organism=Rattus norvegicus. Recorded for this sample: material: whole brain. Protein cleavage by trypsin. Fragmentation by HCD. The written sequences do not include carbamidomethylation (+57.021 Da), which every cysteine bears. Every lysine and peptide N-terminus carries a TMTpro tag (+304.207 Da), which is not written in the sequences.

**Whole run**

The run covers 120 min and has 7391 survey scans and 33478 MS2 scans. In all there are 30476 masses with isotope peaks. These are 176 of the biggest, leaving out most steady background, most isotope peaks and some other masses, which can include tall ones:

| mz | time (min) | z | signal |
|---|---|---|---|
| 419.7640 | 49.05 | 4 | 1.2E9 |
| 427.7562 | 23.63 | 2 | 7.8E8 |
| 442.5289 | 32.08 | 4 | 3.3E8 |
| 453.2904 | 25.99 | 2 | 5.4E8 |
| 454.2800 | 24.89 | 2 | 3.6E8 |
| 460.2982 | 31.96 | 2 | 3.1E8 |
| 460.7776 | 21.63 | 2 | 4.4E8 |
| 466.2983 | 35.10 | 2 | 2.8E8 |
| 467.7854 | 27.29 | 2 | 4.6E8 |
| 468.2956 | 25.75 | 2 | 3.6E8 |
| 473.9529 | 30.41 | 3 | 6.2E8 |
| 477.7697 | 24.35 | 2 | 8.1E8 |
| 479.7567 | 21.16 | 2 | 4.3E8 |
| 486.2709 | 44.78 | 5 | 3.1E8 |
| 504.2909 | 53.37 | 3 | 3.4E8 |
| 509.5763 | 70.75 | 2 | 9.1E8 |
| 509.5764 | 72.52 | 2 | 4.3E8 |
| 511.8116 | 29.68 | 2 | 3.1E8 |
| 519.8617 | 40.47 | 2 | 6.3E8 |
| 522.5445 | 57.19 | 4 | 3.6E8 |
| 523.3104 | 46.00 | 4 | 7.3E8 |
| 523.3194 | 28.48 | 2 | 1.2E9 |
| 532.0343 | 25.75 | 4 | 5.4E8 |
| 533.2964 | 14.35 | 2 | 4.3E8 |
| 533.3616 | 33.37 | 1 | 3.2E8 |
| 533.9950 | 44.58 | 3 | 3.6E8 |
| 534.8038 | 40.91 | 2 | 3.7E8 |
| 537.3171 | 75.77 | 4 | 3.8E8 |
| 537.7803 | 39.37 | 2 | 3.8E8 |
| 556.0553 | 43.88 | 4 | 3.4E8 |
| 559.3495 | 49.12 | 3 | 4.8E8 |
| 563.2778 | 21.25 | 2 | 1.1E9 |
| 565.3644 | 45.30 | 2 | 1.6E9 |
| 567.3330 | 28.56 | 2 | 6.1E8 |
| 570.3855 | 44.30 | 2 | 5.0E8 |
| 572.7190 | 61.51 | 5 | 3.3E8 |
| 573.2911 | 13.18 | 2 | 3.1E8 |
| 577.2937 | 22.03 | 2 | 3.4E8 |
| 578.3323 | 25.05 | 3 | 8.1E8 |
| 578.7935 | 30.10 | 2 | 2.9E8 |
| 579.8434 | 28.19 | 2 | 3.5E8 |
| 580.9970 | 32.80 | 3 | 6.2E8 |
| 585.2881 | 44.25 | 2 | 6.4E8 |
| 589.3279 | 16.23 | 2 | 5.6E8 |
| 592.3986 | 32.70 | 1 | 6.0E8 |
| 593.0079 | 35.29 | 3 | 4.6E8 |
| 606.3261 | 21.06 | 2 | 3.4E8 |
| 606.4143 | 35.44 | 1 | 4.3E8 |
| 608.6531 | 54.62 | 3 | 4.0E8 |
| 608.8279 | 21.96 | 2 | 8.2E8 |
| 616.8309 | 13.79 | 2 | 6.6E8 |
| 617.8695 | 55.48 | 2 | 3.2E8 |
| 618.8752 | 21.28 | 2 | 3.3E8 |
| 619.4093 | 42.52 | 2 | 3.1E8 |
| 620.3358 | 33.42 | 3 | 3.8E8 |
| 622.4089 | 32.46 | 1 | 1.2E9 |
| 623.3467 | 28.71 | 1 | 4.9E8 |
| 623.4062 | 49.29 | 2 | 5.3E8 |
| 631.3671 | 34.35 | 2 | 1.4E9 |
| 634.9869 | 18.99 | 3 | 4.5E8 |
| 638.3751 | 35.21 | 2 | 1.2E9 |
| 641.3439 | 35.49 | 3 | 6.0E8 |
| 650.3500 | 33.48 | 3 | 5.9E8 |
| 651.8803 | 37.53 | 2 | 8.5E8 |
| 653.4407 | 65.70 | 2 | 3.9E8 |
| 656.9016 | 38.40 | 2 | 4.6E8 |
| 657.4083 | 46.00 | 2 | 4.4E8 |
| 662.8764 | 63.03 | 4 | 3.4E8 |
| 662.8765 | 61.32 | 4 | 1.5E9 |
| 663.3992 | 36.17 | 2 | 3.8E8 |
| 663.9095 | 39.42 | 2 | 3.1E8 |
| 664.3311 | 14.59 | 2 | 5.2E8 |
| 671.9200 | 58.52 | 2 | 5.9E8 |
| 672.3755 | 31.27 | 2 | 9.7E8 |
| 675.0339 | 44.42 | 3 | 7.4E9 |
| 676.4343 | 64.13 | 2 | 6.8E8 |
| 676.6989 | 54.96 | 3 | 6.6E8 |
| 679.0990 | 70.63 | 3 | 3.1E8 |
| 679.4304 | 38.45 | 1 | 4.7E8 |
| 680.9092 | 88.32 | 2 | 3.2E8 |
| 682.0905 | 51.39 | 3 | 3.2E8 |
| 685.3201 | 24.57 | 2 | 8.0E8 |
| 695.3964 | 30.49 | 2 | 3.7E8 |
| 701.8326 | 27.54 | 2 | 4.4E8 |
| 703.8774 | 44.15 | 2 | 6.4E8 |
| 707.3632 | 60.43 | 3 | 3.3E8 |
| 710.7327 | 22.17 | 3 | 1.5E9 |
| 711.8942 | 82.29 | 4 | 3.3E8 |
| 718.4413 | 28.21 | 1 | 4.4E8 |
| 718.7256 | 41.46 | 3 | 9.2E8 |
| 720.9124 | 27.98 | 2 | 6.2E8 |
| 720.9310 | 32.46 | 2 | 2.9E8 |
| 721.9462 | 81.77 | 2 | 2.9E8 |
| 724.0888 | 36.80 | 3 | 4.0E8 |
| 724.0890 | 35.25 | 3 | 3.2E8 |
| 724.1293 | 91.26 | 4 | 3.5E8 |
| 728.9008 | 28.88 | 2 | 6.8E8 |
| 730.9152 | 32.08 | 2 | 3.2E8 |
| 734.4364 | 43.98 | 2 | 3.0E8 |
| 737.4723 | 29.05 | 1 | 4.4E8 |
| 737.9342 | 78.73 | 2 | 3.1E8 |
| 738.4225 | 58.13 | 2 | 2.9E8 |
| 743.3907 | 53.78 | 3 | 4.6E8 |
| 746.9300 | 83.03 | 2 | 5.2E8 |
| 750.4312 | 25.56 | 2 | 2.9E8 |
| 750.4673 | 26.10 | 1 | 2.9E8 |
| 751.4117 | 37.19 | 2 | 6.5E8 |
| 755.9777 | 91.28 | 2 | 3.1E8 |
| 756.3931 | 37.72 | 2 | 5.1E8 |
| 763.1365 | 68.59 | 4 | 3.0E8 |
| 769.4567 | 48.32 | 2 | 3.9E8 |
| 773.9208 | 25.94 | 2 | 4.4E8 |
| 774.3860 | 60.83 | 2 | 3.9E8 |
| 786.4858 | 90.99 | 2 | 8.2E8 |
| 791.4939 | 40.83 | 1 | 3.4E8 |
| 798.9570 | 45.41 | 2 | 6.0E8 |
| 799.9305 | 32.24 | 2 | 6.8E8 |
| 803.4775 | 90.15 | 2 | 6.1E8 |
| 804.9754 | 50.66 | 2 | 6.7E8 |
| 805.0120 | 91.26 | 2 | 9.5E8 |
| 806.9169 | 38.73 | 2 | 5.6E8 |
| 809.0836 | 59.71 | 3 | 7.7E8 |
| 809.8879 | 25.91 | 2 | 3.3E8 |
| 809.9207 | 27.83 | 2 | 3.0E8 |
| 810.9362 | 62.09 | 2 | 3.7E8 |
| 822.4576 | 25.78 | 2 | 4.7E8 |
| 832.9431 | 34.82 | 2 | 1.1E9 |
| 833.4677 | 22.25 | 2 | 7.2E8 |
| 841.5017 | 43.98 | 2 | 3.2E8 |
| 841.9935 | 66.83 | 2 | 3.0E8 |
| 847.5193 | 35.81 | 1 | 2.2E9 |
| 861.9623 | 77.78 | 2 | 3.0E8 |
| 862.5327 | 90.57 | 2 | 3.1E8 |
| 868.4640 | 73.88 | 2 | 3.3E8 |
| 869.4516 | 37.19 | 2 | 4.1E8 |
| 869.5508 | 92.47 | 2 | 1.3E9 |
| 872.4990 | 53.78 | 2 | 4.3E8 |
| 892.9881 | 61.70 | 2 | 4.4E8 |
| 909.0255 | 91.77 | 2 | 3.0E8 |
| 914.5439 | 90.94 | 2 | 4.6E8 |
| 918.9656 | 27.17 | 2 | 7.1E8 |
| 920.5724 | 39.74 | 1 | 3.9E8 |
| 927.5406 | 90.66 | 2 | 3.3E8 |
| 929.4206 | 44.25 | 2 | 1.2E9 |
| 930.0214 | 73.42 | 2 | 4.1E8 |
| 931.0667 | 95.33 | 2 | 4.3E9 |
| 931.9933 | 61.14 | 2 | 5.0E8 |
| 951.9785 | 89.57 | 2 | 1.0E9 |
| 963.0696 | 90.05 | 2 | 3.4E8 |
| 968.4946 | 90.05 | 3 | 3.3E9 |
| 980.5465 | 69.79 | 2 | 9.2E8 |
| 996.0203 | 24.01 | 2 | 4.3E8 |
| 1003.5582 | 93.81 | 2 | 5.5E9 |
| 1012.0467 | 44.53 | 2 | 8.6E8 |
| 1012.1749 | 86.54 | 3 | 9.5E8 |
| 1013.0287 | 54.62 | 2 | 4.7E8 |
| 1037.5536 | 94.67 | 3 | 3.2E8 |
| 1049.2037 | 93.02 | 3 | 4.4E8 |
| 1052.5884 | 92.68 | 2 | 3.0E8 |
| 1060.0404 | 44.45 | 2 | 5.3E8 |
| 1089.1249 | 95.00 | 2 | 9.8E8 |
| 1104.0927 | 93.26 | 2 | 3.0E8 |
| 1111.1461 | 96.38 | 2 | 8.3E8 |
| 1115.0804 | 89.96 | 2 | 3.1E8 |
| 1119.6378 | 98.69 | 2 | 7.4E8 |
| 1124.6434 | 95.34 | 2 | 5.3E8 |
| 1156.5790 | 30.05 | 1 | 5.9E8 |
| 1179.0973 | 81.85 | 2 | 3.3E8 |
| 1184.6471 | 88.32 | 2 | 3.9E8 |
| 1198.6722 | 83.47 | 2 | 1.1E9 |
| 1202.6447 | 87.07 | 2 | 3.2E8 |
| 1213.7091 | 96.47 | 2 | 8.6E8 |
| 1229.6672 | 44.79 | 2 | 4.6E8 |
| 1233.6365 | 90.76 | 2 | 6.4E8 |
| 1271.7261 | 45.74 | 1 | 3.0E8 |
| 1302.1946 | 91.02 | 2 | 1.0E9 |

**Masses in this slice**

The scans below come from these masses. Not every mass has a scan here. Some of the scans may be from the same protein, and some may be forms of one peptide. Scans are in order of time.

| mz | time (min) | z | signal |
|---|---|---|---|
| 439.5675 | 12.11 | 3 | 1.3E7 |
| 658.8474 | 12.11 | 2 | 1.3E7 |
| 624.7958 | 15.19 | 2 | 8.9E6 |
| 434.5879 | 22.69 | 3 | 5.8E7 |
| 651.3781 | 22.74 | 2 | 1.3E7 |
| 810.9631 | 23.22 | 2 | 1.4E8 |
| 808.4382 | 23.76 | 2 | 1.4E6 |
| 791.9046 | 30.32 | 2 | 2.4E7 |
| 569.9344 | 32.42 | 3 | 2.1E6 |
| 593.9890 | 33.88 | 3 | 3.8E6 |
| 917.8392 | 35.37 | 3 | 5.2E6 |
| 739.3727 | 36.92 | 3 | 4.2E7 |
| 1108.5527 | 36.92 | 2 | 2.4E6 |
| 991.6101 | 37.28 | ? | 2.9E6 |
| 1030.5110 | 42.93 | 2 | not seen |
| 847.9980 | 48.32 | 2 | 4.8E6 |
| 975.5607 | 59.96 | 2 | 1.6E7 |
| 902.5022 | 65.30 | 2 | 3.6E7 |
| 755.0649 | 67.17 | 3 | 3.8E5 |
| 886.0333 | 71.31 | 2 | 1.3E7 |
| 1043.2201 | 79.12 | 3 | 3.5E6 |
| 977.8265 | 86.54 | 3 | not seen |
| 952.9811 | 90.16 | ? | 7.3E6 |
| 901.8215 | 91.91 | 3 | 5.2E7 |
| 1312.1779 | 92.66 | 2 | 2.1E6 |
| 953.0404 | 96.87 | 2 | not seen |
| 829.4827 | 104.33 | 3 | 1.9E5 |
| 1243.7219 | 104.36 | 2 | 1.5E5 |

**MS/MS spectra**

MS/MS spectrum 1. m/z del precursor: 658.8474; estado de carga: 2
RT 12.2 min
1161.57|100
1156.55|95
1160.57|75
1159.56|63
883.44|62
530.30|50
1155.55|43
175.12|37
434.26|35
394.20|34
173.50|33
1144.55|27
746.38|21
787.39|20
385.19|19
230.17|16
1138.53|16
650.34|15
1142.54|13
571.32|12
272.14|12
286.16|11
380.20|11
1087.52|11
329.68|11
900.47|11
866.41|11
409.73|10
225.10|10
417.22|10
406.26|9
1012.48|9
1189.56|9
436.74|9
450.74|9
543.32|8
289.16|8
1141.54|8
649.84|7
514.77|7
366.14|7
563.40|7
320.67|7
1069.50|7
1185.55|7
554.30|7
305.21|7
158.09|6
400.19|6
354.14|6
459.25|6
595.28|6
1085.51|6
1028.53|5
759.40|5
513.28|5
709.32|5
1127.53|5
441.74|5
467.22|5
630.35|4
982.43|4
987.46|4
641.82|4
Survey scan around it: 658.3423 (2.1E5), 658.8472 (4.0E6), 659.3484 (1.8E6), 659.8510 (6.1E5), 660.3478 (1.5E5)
Candidate: EHSELQNR (prob. 99%)
Protein: B-cell receptor-associated protein (Bcap29, Q5XIU4)
Matched peaks:
y1-NH3	158.09
y1	175.12
y2-NH3	272.14
y2	289.16
cleaved tag	305.21
internal HSE	354.14
b4-H2O 2+	385.19
b4 2+	394.20
y3-NH3	400.19
a1	406.26
y3	417.22
b1	434.26
b5-H2O 2+	441.74
b5 2+	450.74
internal HSEL	467.22
y4-NH3	513.28
b6 2+	514.77
y4	530.30
a2	543.32
b2	571.32
a3	630.35
p-H2O 2+	649.84
p-NH3 2+	650.34
y6	746.38
a4	759.40
b4	787.39
y7-NH3	866.41
y7	883.44
b5	900.47
b6	1028.53

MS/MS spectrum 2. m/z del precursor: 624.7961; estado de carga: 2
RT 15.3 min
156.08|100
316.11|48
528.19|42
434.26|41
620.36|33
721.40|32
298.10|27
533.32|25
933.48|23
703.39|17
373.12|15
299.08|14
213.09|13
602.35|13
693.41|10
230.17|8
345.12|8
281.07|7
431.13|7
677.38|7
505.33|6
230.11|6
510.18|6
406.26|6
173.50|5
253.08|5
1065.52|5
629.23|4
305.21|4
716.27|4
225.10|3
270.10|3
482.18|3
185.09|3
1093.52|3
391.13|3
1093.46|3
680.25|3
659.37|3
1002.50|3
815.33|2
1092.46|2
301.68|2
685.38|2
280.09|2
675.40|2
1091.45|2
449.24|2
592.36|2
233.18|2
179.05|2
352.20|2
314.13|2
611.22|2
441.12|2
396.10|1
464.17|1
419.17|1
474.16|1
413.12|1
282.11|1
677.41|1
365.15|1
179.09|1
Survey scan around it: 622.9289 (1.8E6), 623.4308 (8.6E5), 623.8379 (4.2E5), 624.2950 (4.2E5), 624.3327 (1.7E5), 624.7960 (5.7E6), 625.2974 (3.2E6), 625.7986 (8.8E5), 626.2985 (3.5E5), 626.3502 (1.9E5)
Candidate: EVSTPDCH (prob. 99%)
Protein: Myelin-associated glycoprotein (Mag, A6JA35)
Matched peaks:
y1	156.08
internal PD-CO	185.09
internal PD	213.09
y2-H2O	298.10
cleaved tag	305.21
internal TPD	314.13
y2	316.11
internal PDC	373.12
a1	406.26
y3-H2O	413.12
y3	431.13
b1	434.26
internal TPDC	474.16
a2	505.33
y4-H2O	510.18
y4	528.19
b2	533.32
a3	592.36
b3-H2O	602.35
y5-H2O	611.22
b3	620.36
y5	629.23
a4	693.41
b4-H2O	703.39
y6	716.27
b4	721.40
y7	815.33
b6	933.48
a7	1065.52
b7	1093.52

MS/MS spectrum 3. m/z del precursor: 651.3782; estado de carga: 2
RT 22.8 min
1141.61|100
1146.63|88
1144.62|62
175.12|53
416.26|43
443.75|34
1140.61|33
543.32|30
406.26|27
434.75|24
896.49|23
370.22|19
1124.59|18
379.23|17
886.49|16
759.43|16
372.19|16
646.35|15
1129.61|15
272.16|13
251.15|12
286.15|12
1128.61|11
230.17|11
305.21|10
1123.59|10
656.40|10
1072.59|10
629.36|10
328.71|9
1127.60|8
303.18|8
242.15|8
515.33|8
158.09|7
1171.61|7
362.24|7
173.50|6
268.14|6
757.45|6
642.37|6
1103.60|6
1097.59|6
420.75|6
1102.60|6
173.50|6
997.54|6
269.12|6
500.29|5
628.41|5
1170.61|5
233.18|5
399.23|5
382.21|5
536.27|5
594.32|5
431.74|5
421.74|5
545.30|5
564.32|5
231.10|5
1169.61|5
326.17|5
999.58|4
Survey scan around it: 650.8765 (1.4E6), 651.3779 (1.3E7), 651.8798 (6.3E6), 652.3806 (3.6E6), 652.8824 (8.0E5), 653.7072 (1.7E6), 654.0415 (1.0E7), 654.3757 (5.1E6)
Candidate: THLTELQR (prob. 99%)
Protein: 2-oxoglutarate dehydrogenase complex component E1 (Ogdh, Q5XI78)
Matched peaks:
y1-NH3	158.09
y1	175.12
internal TE	231.10
internal LQ	242.15
internal HL	251.15
y2-NH3	286.15
y2	303.18
cleaved tag	305.21
b4-H2O 2+	370.22
b4 2+	379.23
y3-NH3	399.23
b1	406.26
y3	416.26
b5-H2O 2+	434.75
b5 2+	443.75
b6 2+	500.29
a2	515.33
b2	543.32
y4	545.30
b7 2+	564.32
a3	628.41
p-H2O 2+	642.37
y5	646.35
b3	656.40
b4	757.45
y6	759.43
b5	886.49
y7	896.49
b6	999.58

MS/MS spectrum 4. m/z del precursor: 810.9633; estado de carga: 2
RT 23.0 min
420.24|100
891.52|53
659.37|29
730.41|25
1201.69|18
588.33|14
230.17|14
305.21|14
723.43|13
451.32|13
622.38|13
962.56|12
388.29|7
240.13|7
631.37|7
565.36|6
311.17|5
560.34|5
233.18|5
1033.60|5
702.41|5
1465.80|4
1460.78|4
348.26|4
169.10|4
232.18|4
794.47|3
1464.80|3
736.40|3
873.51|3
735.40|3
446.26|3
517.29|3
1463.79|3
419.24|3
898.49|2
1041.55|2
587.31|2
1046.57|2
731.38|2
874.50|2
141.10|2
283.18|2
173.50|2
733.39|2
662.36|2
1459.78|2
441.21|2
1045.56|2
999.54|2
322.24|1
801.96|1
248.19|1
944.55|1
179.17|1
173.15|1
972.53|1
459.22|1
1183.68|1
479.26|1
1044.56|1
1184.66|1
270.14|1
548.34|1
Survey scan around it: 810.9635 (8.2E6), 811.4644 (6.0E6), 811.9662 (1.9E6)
Candidate: DPAAAPATGNK (prob. 99%)
Protein: 2-oxoglutarate dehydrogenase complex component E1 (Ogdh, Q5XI78)
Matched peaks:
internal PA-CO	141.10
internal PA	169.10
internal PAA	240.13
internal PAT	270.14
cleaved tag	305.21
internal PAAA	311.17
b1	420.24
internal PATGN	441.21
y6 2+	446.26
y1	451.32
internal PAAAPA	479.26
b2	517.29
y2-NH3	548.34
a3	560.34
y2	565.36
b3	588.33
y3	622.38
a4	631.37
b4	659.37
a5	702.41
y4	723.43
b5	730.41
y5	794.47
p-H2O 2+	801.96
y6-H2O	873.51
y6-NH3	874.50
y6	891.52
b7	898.49
y7-H2O	944.55
y7	962.56
b8	999.54
y8	1033.60
y10-H2O	1183.68
y10-NH3	1184.66
y10	1201.69

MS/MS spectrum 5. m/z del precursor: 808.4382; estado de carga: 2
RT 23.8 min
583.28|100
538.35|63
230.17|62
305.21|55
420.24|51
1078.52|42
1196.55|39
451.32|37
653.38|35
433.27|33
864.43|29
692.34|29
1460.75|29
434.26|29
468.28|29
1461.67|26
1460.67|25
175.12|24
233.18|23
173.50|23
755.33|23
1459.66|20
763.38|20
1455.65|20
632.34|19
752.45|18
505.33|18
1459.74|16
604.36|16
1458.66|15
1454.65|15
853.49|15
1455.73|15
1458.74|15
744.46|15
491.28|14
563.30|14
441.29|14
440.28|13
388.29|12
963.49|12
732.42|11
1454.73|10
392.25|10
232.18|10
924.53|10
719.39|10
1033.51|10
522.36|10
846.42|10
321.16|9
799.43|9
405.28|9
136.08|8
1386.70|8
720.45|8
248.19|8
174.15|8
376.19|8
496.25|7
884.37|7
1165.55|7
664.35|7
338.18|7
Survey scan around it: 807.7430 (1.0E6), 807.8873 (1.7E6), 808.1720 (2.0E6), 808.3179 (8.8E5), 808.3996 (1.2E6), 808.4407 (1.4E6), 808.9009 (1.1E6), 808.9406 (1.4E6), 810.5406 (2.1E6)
Candidate: EEEATVDSK (prob. 99%)
Protein: Collagen alpha-1(XVIII) chain (Col18a1, A0A8I6GLR1)
Matched peaks:
cleaved tag	305.21
b1	434.26
y1	451.32
y2	538.35
b2	563.30
y3	653.38
a3	664.35
b3	692.34
y4	752.45
b4	763.38
p-H2O 2+	799.43
b5-H2O	846.42
y5	853.49
b5	864.43
y6	924.53
b6	963.49
b7	1078.52
b8	1165.55

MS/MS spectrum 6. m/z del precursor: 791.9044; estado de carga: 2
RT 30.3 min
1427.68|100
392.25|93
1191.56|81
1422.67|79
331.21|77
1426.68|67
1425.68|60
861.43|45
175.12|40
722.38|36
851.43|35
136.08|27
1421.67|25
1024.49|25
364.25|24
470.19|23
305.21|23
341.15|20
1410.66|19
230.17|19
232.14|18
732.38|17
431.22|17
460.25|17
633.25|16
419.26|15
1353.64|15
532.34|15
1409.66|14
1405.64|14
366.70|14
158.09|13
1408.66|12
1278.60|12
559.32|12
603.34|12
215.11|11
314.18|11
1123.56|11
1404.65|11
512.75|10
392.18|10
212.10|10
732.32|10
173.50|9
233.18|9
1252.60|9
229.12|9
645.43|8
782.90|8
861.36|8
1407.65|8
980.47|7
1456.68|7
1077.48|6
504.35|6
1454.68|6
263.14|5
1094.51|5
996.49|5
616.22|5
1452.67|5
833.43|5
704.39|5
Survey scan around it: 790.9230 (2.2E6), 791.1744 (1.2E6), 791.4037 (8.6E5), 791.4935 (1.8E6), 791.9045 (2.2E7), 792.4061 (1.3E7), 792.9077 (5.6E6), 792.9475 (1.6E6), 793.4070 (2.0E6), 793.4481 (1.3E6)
Candidate: SPNEEYVEVGR (prob. 99%)
Protein: cAMP-dependent protein kinase type I-beta regulatory subunit (Prkar1b, P81377)
Matched peaks:
Y immonium	136.08
y1-NH3	158.09
y1	175.12
internal PN	212.10
y2-NH3	215.11
internal VE	229.12
y2	232.14
internal YV	263.14
cleaved tag	305.21
y3-NH3	314.18
y3	331.21
internal PNE	341.15
a1	364.25
internal EYV	392.18
b1	392.25
y4	460.25
internal PNEE	470.19
y5	559.32
b3	603.34
internal PNEEY	633.25
a4	704.39
y6	722.38
internal PNEEYV	732.32
b4	732.38
p-H2O 2+	782.90
a5	833.43
y7	851.43
b5	861.43
y8	980.47
a6	996.49
b6	1024.49
y9-NH3	1077.48
y9	1094.51
b7	1123.56
y10	1191.56
b8	1252.60

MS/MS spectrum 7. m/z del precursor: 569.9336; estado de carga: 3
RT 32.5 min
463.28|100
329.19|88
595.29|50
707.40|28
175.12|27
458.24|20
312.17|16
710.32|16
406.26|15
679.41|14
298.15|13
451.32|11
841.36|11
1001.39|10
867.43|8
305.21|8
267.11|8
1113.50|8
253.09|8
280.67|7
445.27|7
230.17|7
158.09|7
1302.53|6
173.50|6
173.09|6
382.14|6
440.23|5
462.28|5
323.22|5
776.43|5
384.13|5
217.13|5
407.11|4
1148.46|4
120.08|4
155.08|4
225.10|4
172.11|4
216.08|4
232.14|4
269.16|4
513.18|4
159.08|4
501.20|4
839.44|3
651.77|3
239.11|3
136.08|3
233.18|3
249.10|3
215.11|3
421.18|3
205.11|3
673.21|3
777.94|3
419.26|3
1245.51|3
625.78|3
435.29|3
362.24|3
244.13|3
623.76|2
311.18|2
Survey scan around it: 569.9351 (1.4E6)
Candidate: TGPFCMDHEPGR (prob. 99%)
Protein: E3 ubiquitin-protein ligase (Ubr1, D5MTG9)
Matched peaks:
F immonium	120.08
internal GP	155.08
y1-NH3	158.09
y1	175.12
y2-NH3	215.11
internal DH-CO	225.10
y2	232.14
internal HE-CO	239.11
internal HE-H2O	249.10
internal DH	253.09
internal HE	267.11
y5 2+	298.15
cleaved tag	305.21
y3-H2O	311.18
y3-NH3	312.17
y3	329.19
internal DHE	382.14
internal MDH	384.13
b1	406.26
internal CMD	407.11
y7 2+	421.18
a2	435.29
y4-H2O	440.23
b2-H2O	445.27
y4	458.24
b2	463.28
y8 2+	501.20
internal MDHE	513.18
y5	595.29
b8 2+	625.78
y11 2+	651.77
a4	679.41
b4	707.40
y6	710.32
a5	839.44
y7	841.36
b5	867.43
y8	1001.39
b7	1113.50
y9	1148.46
y10	1245.51
y11	1302.53

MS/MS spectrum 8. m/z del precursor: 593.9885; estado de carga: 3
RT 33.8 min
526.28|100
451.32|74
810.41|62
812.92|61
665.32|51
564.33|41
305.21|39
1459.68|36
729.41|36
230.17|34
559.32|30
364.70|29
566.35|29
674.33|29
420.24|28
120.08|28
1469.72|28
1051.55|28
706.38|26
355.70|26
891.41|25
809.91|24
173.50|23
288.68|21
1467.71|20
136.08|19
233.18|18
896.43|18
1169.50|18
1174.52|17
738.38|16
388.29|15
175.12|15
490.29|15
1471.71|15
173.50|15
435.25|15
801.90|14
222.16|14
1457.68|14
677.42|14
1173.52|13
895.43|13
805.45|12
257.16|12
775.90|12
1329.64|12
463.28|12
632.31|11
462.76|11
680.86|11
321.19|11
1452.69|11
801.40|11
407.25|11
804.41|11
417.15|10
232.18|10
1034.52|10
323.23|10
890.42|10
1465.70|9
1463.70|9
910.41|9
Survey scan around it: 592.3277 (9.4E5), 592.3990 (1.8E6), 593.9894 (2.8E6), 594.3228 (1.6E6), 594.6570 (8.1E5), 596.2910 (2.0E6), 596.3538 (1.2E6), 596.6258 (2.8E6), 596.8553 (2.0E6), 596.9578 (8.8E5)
Candidate: DRFVNDYDK (prob. 99%)
Protein: Reticulocalbin-2 (Rcn2, Q62703)
Matched peaks:
F immonium	120.08
Y immonium	136.08
b2 2+	288.68
cleaved tag	305.21
b1	420.24
y1	451.32
b6 2+	526.28
b2-NH3	559.32
y2	566.35
b8 2+	665.32
y8 2+	680.86
b3-NH3	706.38
y3	729.41
b4-NH3	805.45
b6-NH3	1034.52
b6	1051.55
b8	1329.64

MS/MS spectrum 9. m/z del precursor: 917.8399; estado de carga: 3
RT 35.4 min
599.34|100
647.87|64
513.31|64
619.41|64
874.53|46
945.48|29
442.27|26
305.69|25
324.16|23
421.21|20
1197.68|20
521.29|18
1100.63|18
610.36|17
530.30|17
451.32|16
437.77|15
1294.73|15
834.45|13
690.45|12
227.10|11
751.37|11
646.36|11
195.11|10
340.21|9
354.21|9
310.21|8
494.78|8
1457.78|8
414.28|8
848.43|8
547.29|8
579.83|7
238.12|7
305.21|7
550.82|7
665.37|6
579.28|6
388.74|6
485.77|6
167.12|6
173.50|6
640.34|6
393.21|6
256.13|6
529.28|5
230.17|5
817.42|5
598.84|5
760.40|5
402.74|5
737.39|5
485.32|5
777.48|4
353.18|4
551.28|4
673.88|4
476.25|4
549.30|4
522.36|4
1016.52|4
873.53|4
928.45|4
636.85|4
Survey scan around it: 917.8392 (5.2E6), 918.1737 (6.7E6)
Candidate: HAPPPPSAVNGQPPPEPSAPAK (prob. 99%)
Protein: La ribonucleoprotein 1, translational regulator (Larp1, A0A8I6GJC3)
Matched peaks:
internal PP-CO	167.12
internal PP	195.11
internal PE	227.10
internal PSA-H2O	238.12
internal PSA	256.13
cleaved tag	305.21
b3 2+	305.69
y3 2+	310.21
internal PPE	324.16
internal PPSA	353.18
b4 2+	354.21
b5 2+	402.74
a1	414.28
internal PPPE	421.21
y6 2+	437.77
b1	442.27
y1	451.32
internal PPPPS	476.25
a2	485.32
b7-H2O 2+	485.77
b7 2+	494.78
b2	513.31
b8-H2O 2+	521.29
y2	522.36
b8 2+	530.30
internal PPPPSA	547.29
internal PPPSAV	549.30
y8 2+	550.82
internal PPEPSA	579.28
b9 2+	579.83
y9 2+	599.34
b3	610.36
y3	619.41
b10 2+	636.85
y10 2+	647.87
b11 2+	665.37
y4	690.45
y5	777.48
y6	874.53
y8	1100.63
y9	1197.68
y10	1294.73
b12	1457.78

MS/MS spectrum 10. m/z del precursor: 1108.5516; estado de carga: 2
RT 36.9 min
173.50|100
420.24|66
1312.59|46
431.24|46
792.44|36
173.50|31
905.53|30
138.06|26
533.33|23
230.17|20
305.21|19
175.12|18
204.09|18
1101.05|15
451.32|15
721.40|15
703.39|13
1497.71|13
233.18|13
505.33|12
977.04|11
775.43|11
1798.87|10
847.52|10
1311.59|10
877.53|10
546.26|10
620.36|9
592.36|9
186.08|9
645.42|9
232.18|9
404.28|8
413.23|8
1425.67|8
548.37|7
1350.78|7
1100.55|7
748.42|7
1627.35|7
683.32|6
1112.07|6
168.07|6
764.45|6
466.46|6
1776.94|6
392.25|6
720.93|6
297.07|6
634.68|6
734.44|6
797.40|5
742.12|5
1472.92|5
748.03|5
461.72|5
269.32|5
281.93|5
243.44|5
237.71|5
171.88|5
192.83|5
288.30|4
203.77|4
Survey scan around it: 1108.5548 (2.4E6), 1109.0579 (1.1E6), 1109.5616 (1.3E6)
Candidate: DLSTALPSGQVCHDQQR (prob. 99%)
Protein: NCK interacting protein with SH3 domain (Nckipsd, D3ZWX4)
Matched peaks:
y1	175.12
cleaved tag	305.21
a1	392.25
y3-H2O	413.23
b1	420.24
y3	431.24
a2	505.33
b2	533.33
y4	546.26
a3	592.36
b3	620.36
y5	683.32
b4-H2O	703.39
b4	721.40
a5	764.45
b5	792.44
a6	877.53
b6	905.53
y11	1311.59

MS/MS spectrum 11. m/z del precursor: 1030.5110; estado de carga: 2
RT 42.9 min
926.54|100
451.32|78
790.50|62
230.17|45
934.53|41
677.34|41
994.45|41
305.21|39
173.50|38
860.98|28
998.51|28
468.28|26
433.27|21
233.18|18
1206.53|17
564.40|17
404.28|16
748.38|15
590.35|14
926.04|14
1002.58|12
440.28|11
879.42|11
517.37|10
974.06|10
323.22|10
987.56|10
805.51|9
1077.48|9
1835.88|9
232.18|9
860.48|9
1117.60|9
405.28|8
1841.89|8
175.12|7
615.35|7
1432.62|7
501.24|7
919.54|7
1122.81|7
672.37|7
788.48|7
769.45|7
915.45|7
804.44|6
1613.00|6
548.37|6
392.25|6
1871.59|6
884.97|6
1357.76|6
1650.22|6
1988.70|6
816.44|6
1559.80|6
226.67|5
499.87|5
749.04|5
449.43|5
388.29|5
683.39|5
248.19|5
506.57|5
Candidate: QEDAMDM(ox)EPEIK (prob. 99%)
Protein: Constitutive coactivator of peroxisome proliferator-activated receptor gamma (Fam120b, A0A0G2K8J8)
Matched peaks:
cleaved tag	305.21
a1	405.28
b1	433.27
y1	451.32
y2	564.40
b3	677.34
b4	748.38
y4	790.50
b5	879.42
y5	919.54
b6	994.45
p-CH4SO 2+	998.51
y6-CH4SO	1002.58
b7-CH4SO	1077.48
y7-CH4SO	1117.60
b8-CH4SO	1206.53
b10-CH4SO	1432.62

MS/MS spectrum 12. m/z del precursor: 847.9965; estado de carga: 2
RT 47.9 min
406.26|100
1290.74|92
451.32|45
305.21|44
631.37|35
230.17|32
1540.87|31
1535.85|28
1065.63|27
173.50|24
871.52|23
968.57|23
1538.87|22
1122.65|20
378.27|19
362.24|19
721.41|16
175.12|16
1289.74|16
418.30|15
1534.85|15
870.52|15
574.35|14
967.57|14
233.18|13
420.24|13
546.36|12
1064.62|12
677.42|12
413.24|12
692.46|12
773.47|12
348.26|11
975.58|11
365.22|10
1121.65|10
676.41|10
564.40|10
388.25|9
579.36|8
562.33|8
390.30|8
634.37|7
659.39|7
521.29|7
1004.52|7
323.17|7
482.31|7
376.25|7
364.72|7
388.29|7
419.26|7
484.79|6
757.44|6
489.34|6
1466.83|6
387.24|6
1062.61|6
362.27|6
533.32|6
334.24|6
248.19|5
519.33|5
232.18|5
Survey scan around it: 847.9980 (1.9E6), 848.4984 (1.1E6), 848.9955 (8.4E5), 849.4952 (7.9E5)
Candidate: TPAGPPPPPPPPLR (prob. 99%)
Protein: WAS/WASL interacting protein family, member 2 (Wipf2, D3ZUD3)
Matched peaks:
y1	175.12
cleaved tag	305.21
internal PAGP	323.17
a1	378.27
y7 2+	387.24
b1	406.26
y4	482.31
a3	546.36
y5-NH3	562.33
b3	574.35
y5	579.36
b4	631.37
y6-NH3	659.39
y6	676.41
y7	773.47
y8	870.52
y9	967.57
y10	1064.62
y11	1121.65
y13	1289.74

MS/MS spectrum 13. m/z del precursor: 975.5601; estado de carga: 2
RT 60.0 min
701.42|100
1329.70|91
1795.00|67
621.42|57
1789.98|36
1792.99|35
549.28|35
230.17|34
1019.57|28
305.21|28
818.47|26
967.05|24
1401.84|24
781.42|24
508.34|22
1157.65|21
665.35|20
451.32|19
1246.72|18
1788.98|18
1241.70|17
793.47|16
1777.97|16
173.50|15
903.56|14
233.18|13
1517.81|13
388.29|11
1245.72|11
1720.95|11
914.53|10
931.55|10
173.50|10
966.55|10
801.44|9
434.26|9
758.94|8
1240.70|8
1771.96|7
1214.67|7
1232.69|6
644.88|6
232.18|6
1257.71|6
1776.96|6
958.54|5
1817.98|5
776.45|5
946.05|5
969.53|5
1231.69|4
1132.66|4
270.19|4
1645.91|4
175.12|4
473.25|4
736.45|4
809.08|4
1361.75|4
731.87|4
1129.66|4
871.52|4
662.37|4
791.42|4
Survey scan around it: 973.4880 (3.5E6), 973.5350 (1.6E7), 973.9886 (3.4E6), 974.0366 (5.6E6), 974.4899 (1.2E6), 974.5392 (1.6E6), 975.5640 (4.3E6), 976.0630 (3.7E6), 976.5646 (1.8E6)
Candidate: EDLRLPEGDLGK (prob. 99%)
Protein: Eukaryotic translation initiation factor 5A-1 (Eif5a, Q3T1J1)
Matched peaks:
internal LR	270.19
cleaved tag	305.21
b1	434.26
y1	451.32
y2	508.34
b2	549.28
y3	621.42
y9 2+	644.88
b3	662.37
b9 2+	665.35
y10 2+	701.42
y4	736.45
y11 2+	758.94
y5-NH3	776.45
y5	793.47
b4-NH3	801.44
b4	818.47
a5	903.56
b5-NH3	914.53
b5	931.55
p-H2O 2+	966.55
p-NH3 2+	967.05
y7	1019.57
a7	1129.66
y8	1132.66
b7	1157.65
b8	1214.67
b9	1329.70
y10	1401.84

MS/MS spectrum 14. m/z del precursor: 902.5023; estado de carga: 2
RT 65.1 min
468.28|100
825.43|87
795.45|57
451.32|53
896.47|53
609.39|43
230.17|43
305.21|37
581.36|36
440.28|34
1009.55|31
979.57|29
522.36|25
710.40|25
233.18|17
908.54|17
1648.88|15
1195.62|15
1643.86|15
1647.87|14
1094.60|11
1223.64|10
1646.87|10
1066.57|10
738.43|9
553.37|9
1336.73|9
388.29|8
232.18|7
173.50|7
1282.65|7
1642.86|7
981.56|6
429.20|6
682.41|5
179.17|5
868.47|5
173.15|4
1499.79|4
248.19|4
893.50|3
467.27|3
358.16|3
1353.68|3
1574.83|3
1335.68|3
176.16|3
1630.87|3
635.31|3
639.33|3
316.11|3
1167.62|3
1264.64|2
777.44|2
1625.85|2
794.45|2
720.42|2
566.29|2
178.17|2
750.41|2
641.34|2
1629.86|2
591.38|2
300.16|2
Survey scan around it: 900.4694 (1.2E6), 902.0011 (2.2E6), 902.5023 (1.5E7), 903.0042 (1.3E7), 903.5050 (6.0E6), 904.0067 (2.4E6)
Candidate: YIEDAIGESAK (prob. 99%)
Protein: Vesicular glutamate transporter 1 (Slc17a7, Q62634)
Matched peaks:
internal DAI	300.16
cleaved tag	305.21
internal EDA	316.11
internal IED	358.16
internal IEDA	429.20
a1	440.28
y1	451.32
b1	468.28
y2	522.36
a2	553.37
b2	581.36
y3-H2O	591.38
y3	609.39
a3	682.41
b3	710.40
y4-H2O	720.42
y4	738.43
y5-H2O	777.44
y5	795.45
b4	825.43
a5	868.47
p-H2O 2+	893.50
b5	896.47
y6	908.54
y7	979.57
a6	981.56
b6	1009.55
b7	1066.57
y8	1094.60
a8	1167.62
b8	1195.62
y9	1223.64
b9-H2O	1264.64
b9	1282.65
b10-H2O	1335.68
y10	1336.73
b10	1353.68

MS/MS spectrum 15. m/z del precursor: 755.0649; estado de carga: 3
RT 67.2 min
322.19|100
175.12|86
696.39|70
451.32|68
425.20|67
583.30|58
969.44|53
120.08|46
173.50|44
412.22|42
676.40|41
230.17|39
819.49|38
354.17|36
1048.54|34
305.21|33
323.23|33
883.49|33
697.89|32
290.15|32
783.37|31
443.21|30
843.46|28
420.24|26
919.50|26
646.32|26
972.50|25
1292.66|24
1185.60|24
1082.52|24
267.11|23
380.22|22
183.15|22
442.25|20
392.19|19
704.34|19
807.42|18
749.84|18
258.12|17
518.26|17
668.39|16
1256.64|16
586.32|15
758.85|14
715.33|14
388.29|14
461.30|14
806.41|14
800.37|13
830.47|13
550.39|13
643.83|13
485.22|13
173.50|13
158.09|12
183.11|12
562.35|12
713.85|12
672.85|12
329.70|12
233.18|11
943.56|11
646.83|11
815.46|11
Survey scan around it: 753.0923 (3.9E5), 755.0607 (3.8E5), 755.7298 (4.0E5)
Candidate: GVTNM(ox)ALAHEIVVNGDFR (prob. 99%)
Protein: T-complex 11 like 1 (Tcp11l1, A0A8I5ZPS2)
Matched peaks:
F immonium	120.08
y1-NH3	158.09
y1	175.12
cleaved tag	305.21
y2	322.19
b2	461.30
b3	562.35
b10 2+	672.85
b4	676.40
y7	806.41
b6-CH4SO	830.47
y8	919.50
b7-CH4SO	943.56
y9	1048.54
y10	1185.60
y11	1256.64

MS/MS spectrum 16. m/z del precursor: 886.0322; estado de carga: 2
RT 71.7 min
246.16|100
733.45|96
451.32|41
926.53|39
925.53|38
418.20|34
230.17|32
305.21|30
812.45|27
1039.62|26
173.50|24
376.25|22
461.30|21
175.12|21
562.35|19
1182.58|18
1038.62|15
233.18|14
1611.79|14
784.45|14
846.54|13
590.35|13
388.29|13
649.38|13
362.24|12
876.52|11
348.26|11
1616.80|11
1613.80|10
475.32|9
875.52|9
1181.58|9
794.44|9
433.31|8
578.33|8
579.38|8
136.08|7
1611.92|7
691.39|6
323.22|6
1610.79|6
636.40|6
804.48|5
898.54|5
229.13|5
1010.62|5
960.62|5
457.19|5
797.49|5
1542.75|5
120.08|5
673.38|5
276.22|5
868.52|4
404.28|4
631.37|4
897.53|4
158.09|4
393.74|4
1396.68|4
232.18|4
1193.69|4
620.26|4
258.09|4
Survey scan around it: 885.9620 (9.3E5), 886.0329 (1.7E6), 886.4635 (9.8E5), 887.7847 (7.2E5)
Candidate: GVTSYLLPGQK (prob. 99%)
Protein: Constitutive coactivator of peroxisome proliferator-activated receptor gamma (Fam120b, A0A0G2K8J8)
Matched peaks:
Y immonium	136.08
cleaved tag	305.21
b1	362.24
a2	433.31
y1	451.32
b2	461.30
b3	562.35
y2	579.38
b4-H2O	631.37
y3	636.40
b4	649.38
y4	733.45
a5	784.45
b5-H2O	794.44
b5	812.45
y5	846.54
a6	897.53
b6	925.53
b6 13C	926.53
a7	1010.62
b7	1038.62

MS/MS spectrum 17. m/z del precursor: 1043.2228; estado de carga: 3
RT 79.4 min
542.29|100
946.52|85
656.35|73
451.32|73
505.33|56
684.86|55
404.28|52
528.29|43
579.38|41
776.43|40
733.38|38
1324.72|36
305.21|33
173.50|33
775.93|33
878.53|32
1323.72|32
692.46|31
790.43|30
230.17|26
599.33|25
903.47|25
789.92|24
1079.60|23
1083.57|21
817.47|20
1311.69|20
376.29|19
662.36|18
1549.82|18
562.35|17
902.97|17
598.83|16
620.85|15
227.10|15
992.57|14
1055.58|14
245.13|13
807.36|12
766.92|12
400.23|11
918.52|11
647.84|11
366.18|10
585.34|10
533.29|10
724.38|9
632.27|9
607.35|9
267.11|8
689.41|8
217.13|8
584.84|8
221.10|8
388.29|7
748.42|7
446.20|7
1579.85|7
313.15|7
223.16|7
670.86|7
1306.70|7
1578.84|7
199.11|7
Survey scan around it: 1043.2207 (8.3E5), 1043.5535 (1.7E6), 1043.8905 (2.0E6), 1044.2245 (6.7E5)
Candidate: VTPSQEHLDGPLPEPFSNGEIQK (prob. 99%)
Protein: Na(+)/H(+) exchange regulatory cofactor NHE-RF1 (Nherf1, Q9JJ19)
Matched peaks:
internal TP	199.11
internal PF-CO	217.13
internal PE	227.10
internal PF	245.13
internal EH	267.11
cleaved tag	305.21
internal PSQ	313.15
internal HLD	366.18
a1	376.29
b1	404.28
internal PFSN	446.20
y1	451.32
b2	505.33
b7-H2O 2+	533.29
b7 2+	542.29
y2-NH3	562.35
y2	579.38
b8 2+	598.83
internal PFSNGE	632.27
b9 2+	656.35
y9 2+	662.36
b10 2+	684.86
b4	689.41
y3	692.46
b11-H2O 2+	724.38
b11 2+	733.38
b12 2+	789.92
b12 2+ 13C	790.43
b5	817.47
y5	878.53
b14 2+	902.97
b14 2+ 13C	903.47
a6	918.52
b6	946.52
y6	992.57
a7	1055.58
y7	1079.60
b7	1083.57
y9-NH3	1306.70
b9	1311.69
y9	1323.72
y9 13C	1324.72
y11	1549.82
b12	1578.84
b12 13C	1579.85

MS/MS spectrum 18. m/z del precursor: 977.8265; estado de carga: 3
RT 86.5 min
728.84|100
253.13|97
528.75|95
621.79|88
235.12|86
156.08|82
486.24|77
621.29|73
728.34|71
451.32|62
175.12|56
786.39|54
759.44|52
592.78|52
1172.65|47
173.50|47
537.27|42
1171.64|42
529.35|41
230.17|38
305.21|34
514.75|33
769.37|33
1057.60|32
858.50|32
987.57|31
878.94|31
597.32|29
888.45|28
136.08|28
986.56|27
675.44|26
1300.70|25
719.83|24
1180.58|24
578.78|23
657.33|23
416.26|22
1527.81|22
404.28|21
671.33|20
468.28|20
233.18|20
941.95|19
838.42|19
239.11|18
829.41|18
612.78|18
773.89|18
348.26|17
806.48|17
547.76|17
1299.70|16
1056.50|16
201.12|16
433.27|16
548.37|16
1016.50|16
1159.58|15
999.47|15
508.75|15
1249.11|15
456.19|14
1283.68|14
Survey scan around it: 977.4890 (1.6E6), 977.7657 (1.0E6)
Candidate: YEGDM(ox)FGQGVDLQNAQVTELLQR (prob. 90%)
Protein: Signal transducer and activator of transcription (Stat2, Q5XI26)
Matched peaks:
Y immonium	136.08
y1	175.12
cleaved tag	305.21
y3	416.26
b1	468.28
y4	529.35
b2	597.32
y6	759.44
b4	769.37
y7	858.50
y8	986.56
y8 13C	987.57
b6-CH4SO	999.47
b7-CH4SO	1056.50
y9	1057.60
y10	1171.64
y10 13C	1172.65
y11	1299.70
y11 13C	1300.70
y13	1527.81

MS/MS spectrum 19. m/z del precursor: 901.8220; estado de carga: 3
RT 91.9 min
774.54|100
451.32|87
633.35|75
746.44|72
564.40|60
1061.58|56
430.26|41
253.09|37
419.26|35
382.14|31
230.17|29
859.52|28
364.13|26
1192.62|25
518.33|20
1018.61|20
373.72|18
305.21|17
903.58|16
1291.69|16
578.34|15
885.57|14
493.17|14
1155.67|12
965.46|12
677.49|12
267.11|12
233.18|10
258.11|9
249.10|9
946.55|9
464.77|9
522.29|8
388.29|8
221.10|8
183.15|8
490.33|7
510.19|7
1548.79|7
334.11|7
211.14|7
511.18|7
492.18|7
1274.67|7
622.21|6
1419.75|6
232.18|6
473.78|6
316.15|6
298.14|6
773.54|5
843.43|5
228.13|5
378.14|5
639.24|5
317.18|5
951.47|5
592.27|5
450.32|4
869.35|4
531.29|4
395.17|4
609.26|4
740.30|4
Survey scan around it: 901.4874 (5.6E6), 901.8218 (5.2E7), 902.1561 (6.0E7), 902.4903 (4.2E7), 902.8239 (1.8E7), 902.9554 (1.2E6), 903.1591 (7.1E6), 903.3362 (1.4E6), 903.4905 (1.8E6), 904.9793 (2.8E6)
Candidate: NVDLLSDMVQEHDEPILK (prob. 99%)
Protein: Nucleosome assembly protein 1-like 1 (Q6P769)
Matched peaks:
internal PI-CO	183.15
internal PI	211.14
internal VQ	228.13
internal EH-H2O	249.10
internal HD	253.09
internal QE	258.11
internal EH	267.11
internal LSD-H2O	298.14
cleaved tag	305.21
internal LSD	316.15
internal SDM	334.11
internal EHD-H2O	364.13
internal EHD	382.14
internal QEH	395.17
b1	419.26
y1	451.32
a2	490.33
internal QEHD	510.19
internal EHDE	511.18
b2	518.33
y2	564.40
y7 2+	578.34
b3	633.35
y3	677.49
b4	746.44
y4	774.54
b12 2+	843.43
b5	859.52
y5-H2O	885.57
y5	903.58
b6	946.55
b14 2+	965.46
y6	1018.61
b7	1061.58
y7	1155.67
b8	1192.62
b9-NH3	1274.67
b9	1291.69
b10	1419.75
b11	1548.79

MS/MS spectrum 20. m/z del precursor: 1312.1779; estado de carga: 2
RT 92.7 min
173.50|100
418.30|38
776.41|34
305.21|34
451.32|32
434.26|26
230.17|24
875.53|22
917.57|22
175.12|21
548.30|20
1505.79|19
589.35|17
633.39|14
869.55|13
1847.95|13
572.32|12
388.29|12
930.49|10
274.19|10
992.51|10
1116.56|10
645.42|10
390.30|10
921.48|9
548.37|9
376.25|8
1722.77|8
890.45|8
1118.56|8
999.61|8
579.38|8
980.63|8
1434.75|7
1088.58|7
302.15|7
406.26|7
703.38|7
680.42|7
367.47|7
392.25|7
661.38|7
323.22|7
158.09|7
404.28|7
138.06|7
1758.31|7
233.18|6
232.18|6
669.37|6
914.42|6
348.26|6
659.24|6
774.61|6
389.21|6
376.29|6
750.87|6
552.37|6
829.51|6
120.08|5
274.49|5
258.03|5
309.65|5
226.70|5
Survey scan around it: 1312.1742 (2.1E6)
Candidate: ENLDGGLDASEILASSSAPGFIR (prob. 99%)
Protein: Tyrosine-protein kinase (Abl2, F1M0N1)
Matched peaks:
F immonium	120.08
y1-NH3	158.09
y1	175.12
internal PGF	302.15
cleaved tag	305.21
a1	406.26
b1	434.26
b2	548.30
y5-NH3	572.32
y5	589.35
a3	633.39
b3	661.38
b4	776.41
b6	890.45
y9	921.48
y10	992.51
y11-NH3	1088.58
b8	1118.56
y14	1434.75
y15	1505.79
y19	1847.95

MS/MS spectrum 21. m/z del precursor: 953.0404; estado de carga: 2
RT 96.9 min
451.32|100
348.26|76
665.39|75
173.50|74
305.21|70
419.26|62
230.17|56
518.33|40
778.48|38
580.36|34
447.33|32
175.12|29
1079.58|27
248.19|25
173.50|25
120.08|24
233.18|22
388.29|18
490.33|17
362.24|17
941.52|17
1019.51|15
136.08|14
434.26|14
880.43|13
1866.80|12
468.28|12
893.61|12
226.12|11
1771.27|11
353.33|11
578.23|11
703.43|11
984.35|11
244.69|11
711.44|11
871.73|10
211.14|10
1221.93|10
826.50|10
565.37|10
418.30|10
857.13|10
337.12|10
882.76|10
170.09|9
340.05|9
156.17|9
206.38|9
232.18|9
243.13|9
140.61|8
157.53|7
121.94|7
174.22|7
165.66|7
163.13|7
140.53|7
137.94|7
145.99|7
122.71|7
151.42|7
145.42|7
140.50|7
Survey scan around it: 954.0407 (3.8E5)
Candidate: NVFIWDFVEK (prob. 99%)
Protein: DENN domain containing 5B (Dennd5b, A0A8I5ZYN4)
Matched peaks:
F immonium	120.08
cleaved tag	305.21
b1	419.26
y1	451.32
a2	490.33
b2	518.33
y2	580.36
b3	665.39
b4	778.48
y4	826.50
y5	941.52
b6	1079.58

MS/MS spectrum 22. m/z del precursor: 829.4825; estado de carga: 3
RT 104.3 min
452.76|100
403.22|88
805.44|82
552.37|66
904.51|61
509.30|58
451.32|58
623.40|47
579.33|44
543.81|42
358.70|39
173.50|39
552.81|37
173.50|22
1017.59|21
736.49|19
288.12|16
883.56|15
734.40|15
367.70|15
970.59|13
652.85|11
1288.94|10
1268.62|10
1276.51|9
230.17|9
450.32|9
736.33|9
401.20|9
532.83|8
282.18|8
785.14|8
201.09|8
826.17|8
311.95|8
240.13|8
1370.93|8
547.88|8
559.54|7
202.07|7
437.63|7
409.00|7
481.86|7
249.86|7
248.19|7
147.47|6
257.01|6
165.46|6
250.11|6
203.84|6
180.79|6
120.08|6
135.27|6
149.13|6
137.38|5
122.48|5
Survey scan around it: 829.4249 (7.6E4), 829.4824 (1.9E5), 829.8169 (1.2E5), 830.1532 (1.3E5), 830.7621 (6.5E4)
Candidate: DGVSAAVISAELVSFLATK (prob. 99%)
Protein: Phosphoglucomutase 2 (Pgm2, F7FLB2)
Matched peaks:
F immonium	120.08
internal SAE	288.12
internal ISAE	401.20
y1	451.32
y2	552.37
y3	623.40
b5	734.40
y4	736.49
b6	805.44
y5	883.56
b7	904.51
y6	970.59
b8	1017.59

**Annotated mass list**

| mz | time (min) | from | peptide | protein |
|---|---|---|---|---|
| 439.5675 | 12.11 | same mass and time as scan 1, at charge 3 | EHSELQNR | Bcap29 |
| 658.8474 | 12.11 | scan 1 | EHSELQNR | Bcap29 |
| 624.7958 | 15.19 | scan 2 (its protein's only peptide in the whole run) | EVSTPDCH | Mag (rests on one peptide) |
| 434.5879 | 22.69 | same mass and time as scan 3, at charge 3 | THLTELQR | Ogdh |
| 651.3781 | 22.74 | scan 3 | THLTELQR | Ogdh |
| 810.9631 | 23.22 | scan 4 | DPAAAPATGNK | Ogdh |
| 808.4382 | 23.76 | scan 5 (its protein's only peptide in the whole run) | EEEATVDSK | Col18a1 (rests on one peptide) |
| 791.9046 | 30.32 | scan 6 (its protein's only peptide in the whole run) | SPNEEYVEVGR | Prkar1b (rests on one peptide) |
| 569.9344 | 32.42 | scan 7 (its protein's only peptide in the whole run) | TGPFCMDHEPGR | Ubr1 (rests on one peptide) |
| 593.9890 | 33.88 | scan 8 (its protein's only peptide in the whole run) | DRFVNDYDK | Rcn2 (rests on one peptide) |
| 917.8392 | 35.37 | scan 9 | HAPPPPSAVNGQPPPEPSAPAK | Larp1 |
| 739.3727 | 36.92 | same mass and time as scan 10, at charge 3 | DLSTALPSGQVCHDQQR | Nckipsd |
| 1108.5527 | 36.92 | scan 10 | DLSTALPSGQVCHDQQR | Nckipsd |
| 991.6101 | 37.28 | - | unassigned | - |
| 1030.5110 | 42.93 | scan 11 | QEDAMDM(ox)EPEIK | Fam120b |
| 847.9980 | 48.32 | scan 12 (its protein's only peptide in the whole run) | TPAGPPPPPPPPLR | Wipf2 (rests on one peptide) |
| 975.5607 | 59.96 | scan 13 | EDLRLPEGDLGK | Eif5a |
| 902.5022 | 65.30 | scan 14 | YIEDAIGESAK | Slc17a7 |
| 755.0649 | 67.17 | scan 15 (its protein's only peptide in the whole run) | GVTNM(ox)ALAHEIVVNGDFR | Tcp11l1 (rests on one peptide) |
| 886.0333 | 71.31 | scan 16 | GVTSYLLPGQK | Fam120b |
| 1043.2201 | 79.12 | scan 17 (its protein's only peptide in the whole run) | VTPSQEHLDGPLPEPFSNGEIQK | Nherf1 (rests on one peptide) |
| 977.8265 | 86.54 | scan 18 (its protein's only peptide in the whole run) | YEGDM(ox)FGQGVDLQNAQVTELLQR | Stat2 (rests on one peptide) |
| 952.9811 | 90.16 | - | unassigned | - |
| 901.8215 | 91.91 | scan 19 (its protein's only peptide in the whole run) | NVDLLSDMVQEHDEPILK | Nucleosome assembly protein 1-like 1 (Q6P769) (rests on one peptide) |
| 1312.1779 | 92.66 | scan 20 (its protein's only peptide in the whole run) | ENLDGGLDASEILASSSAPGFIR | Abl2 (rests on one peptide) |
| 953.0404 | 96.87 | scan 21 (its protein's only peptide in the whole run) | NVFIWDFVEK | Dennd5b (rests on one peptide) |
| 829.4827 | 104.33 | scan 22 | DGVSAAVISAELVSFLATK | Pgm2 |
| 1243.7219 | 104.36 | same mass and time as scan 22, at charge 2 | DGVSAAVISAELVSFLATK | Pgm2 |

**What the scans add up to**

- Scans 3 and 4: 2 peptides of 2-oxoglutarate dehydrogenase complex component E1 (Ogdh, Q5XI78). These scans cover residues 989-999 and 1001-1008 of its 1023 residues.
- Scans 11 and 16: 2 peptides of Constitutive coactivator of peroxisome proliferator-activated receptor gamma (Fam120b, A0A0G2K8J8). These scans cover residues 300-310 and 432-443 of its 789 residues.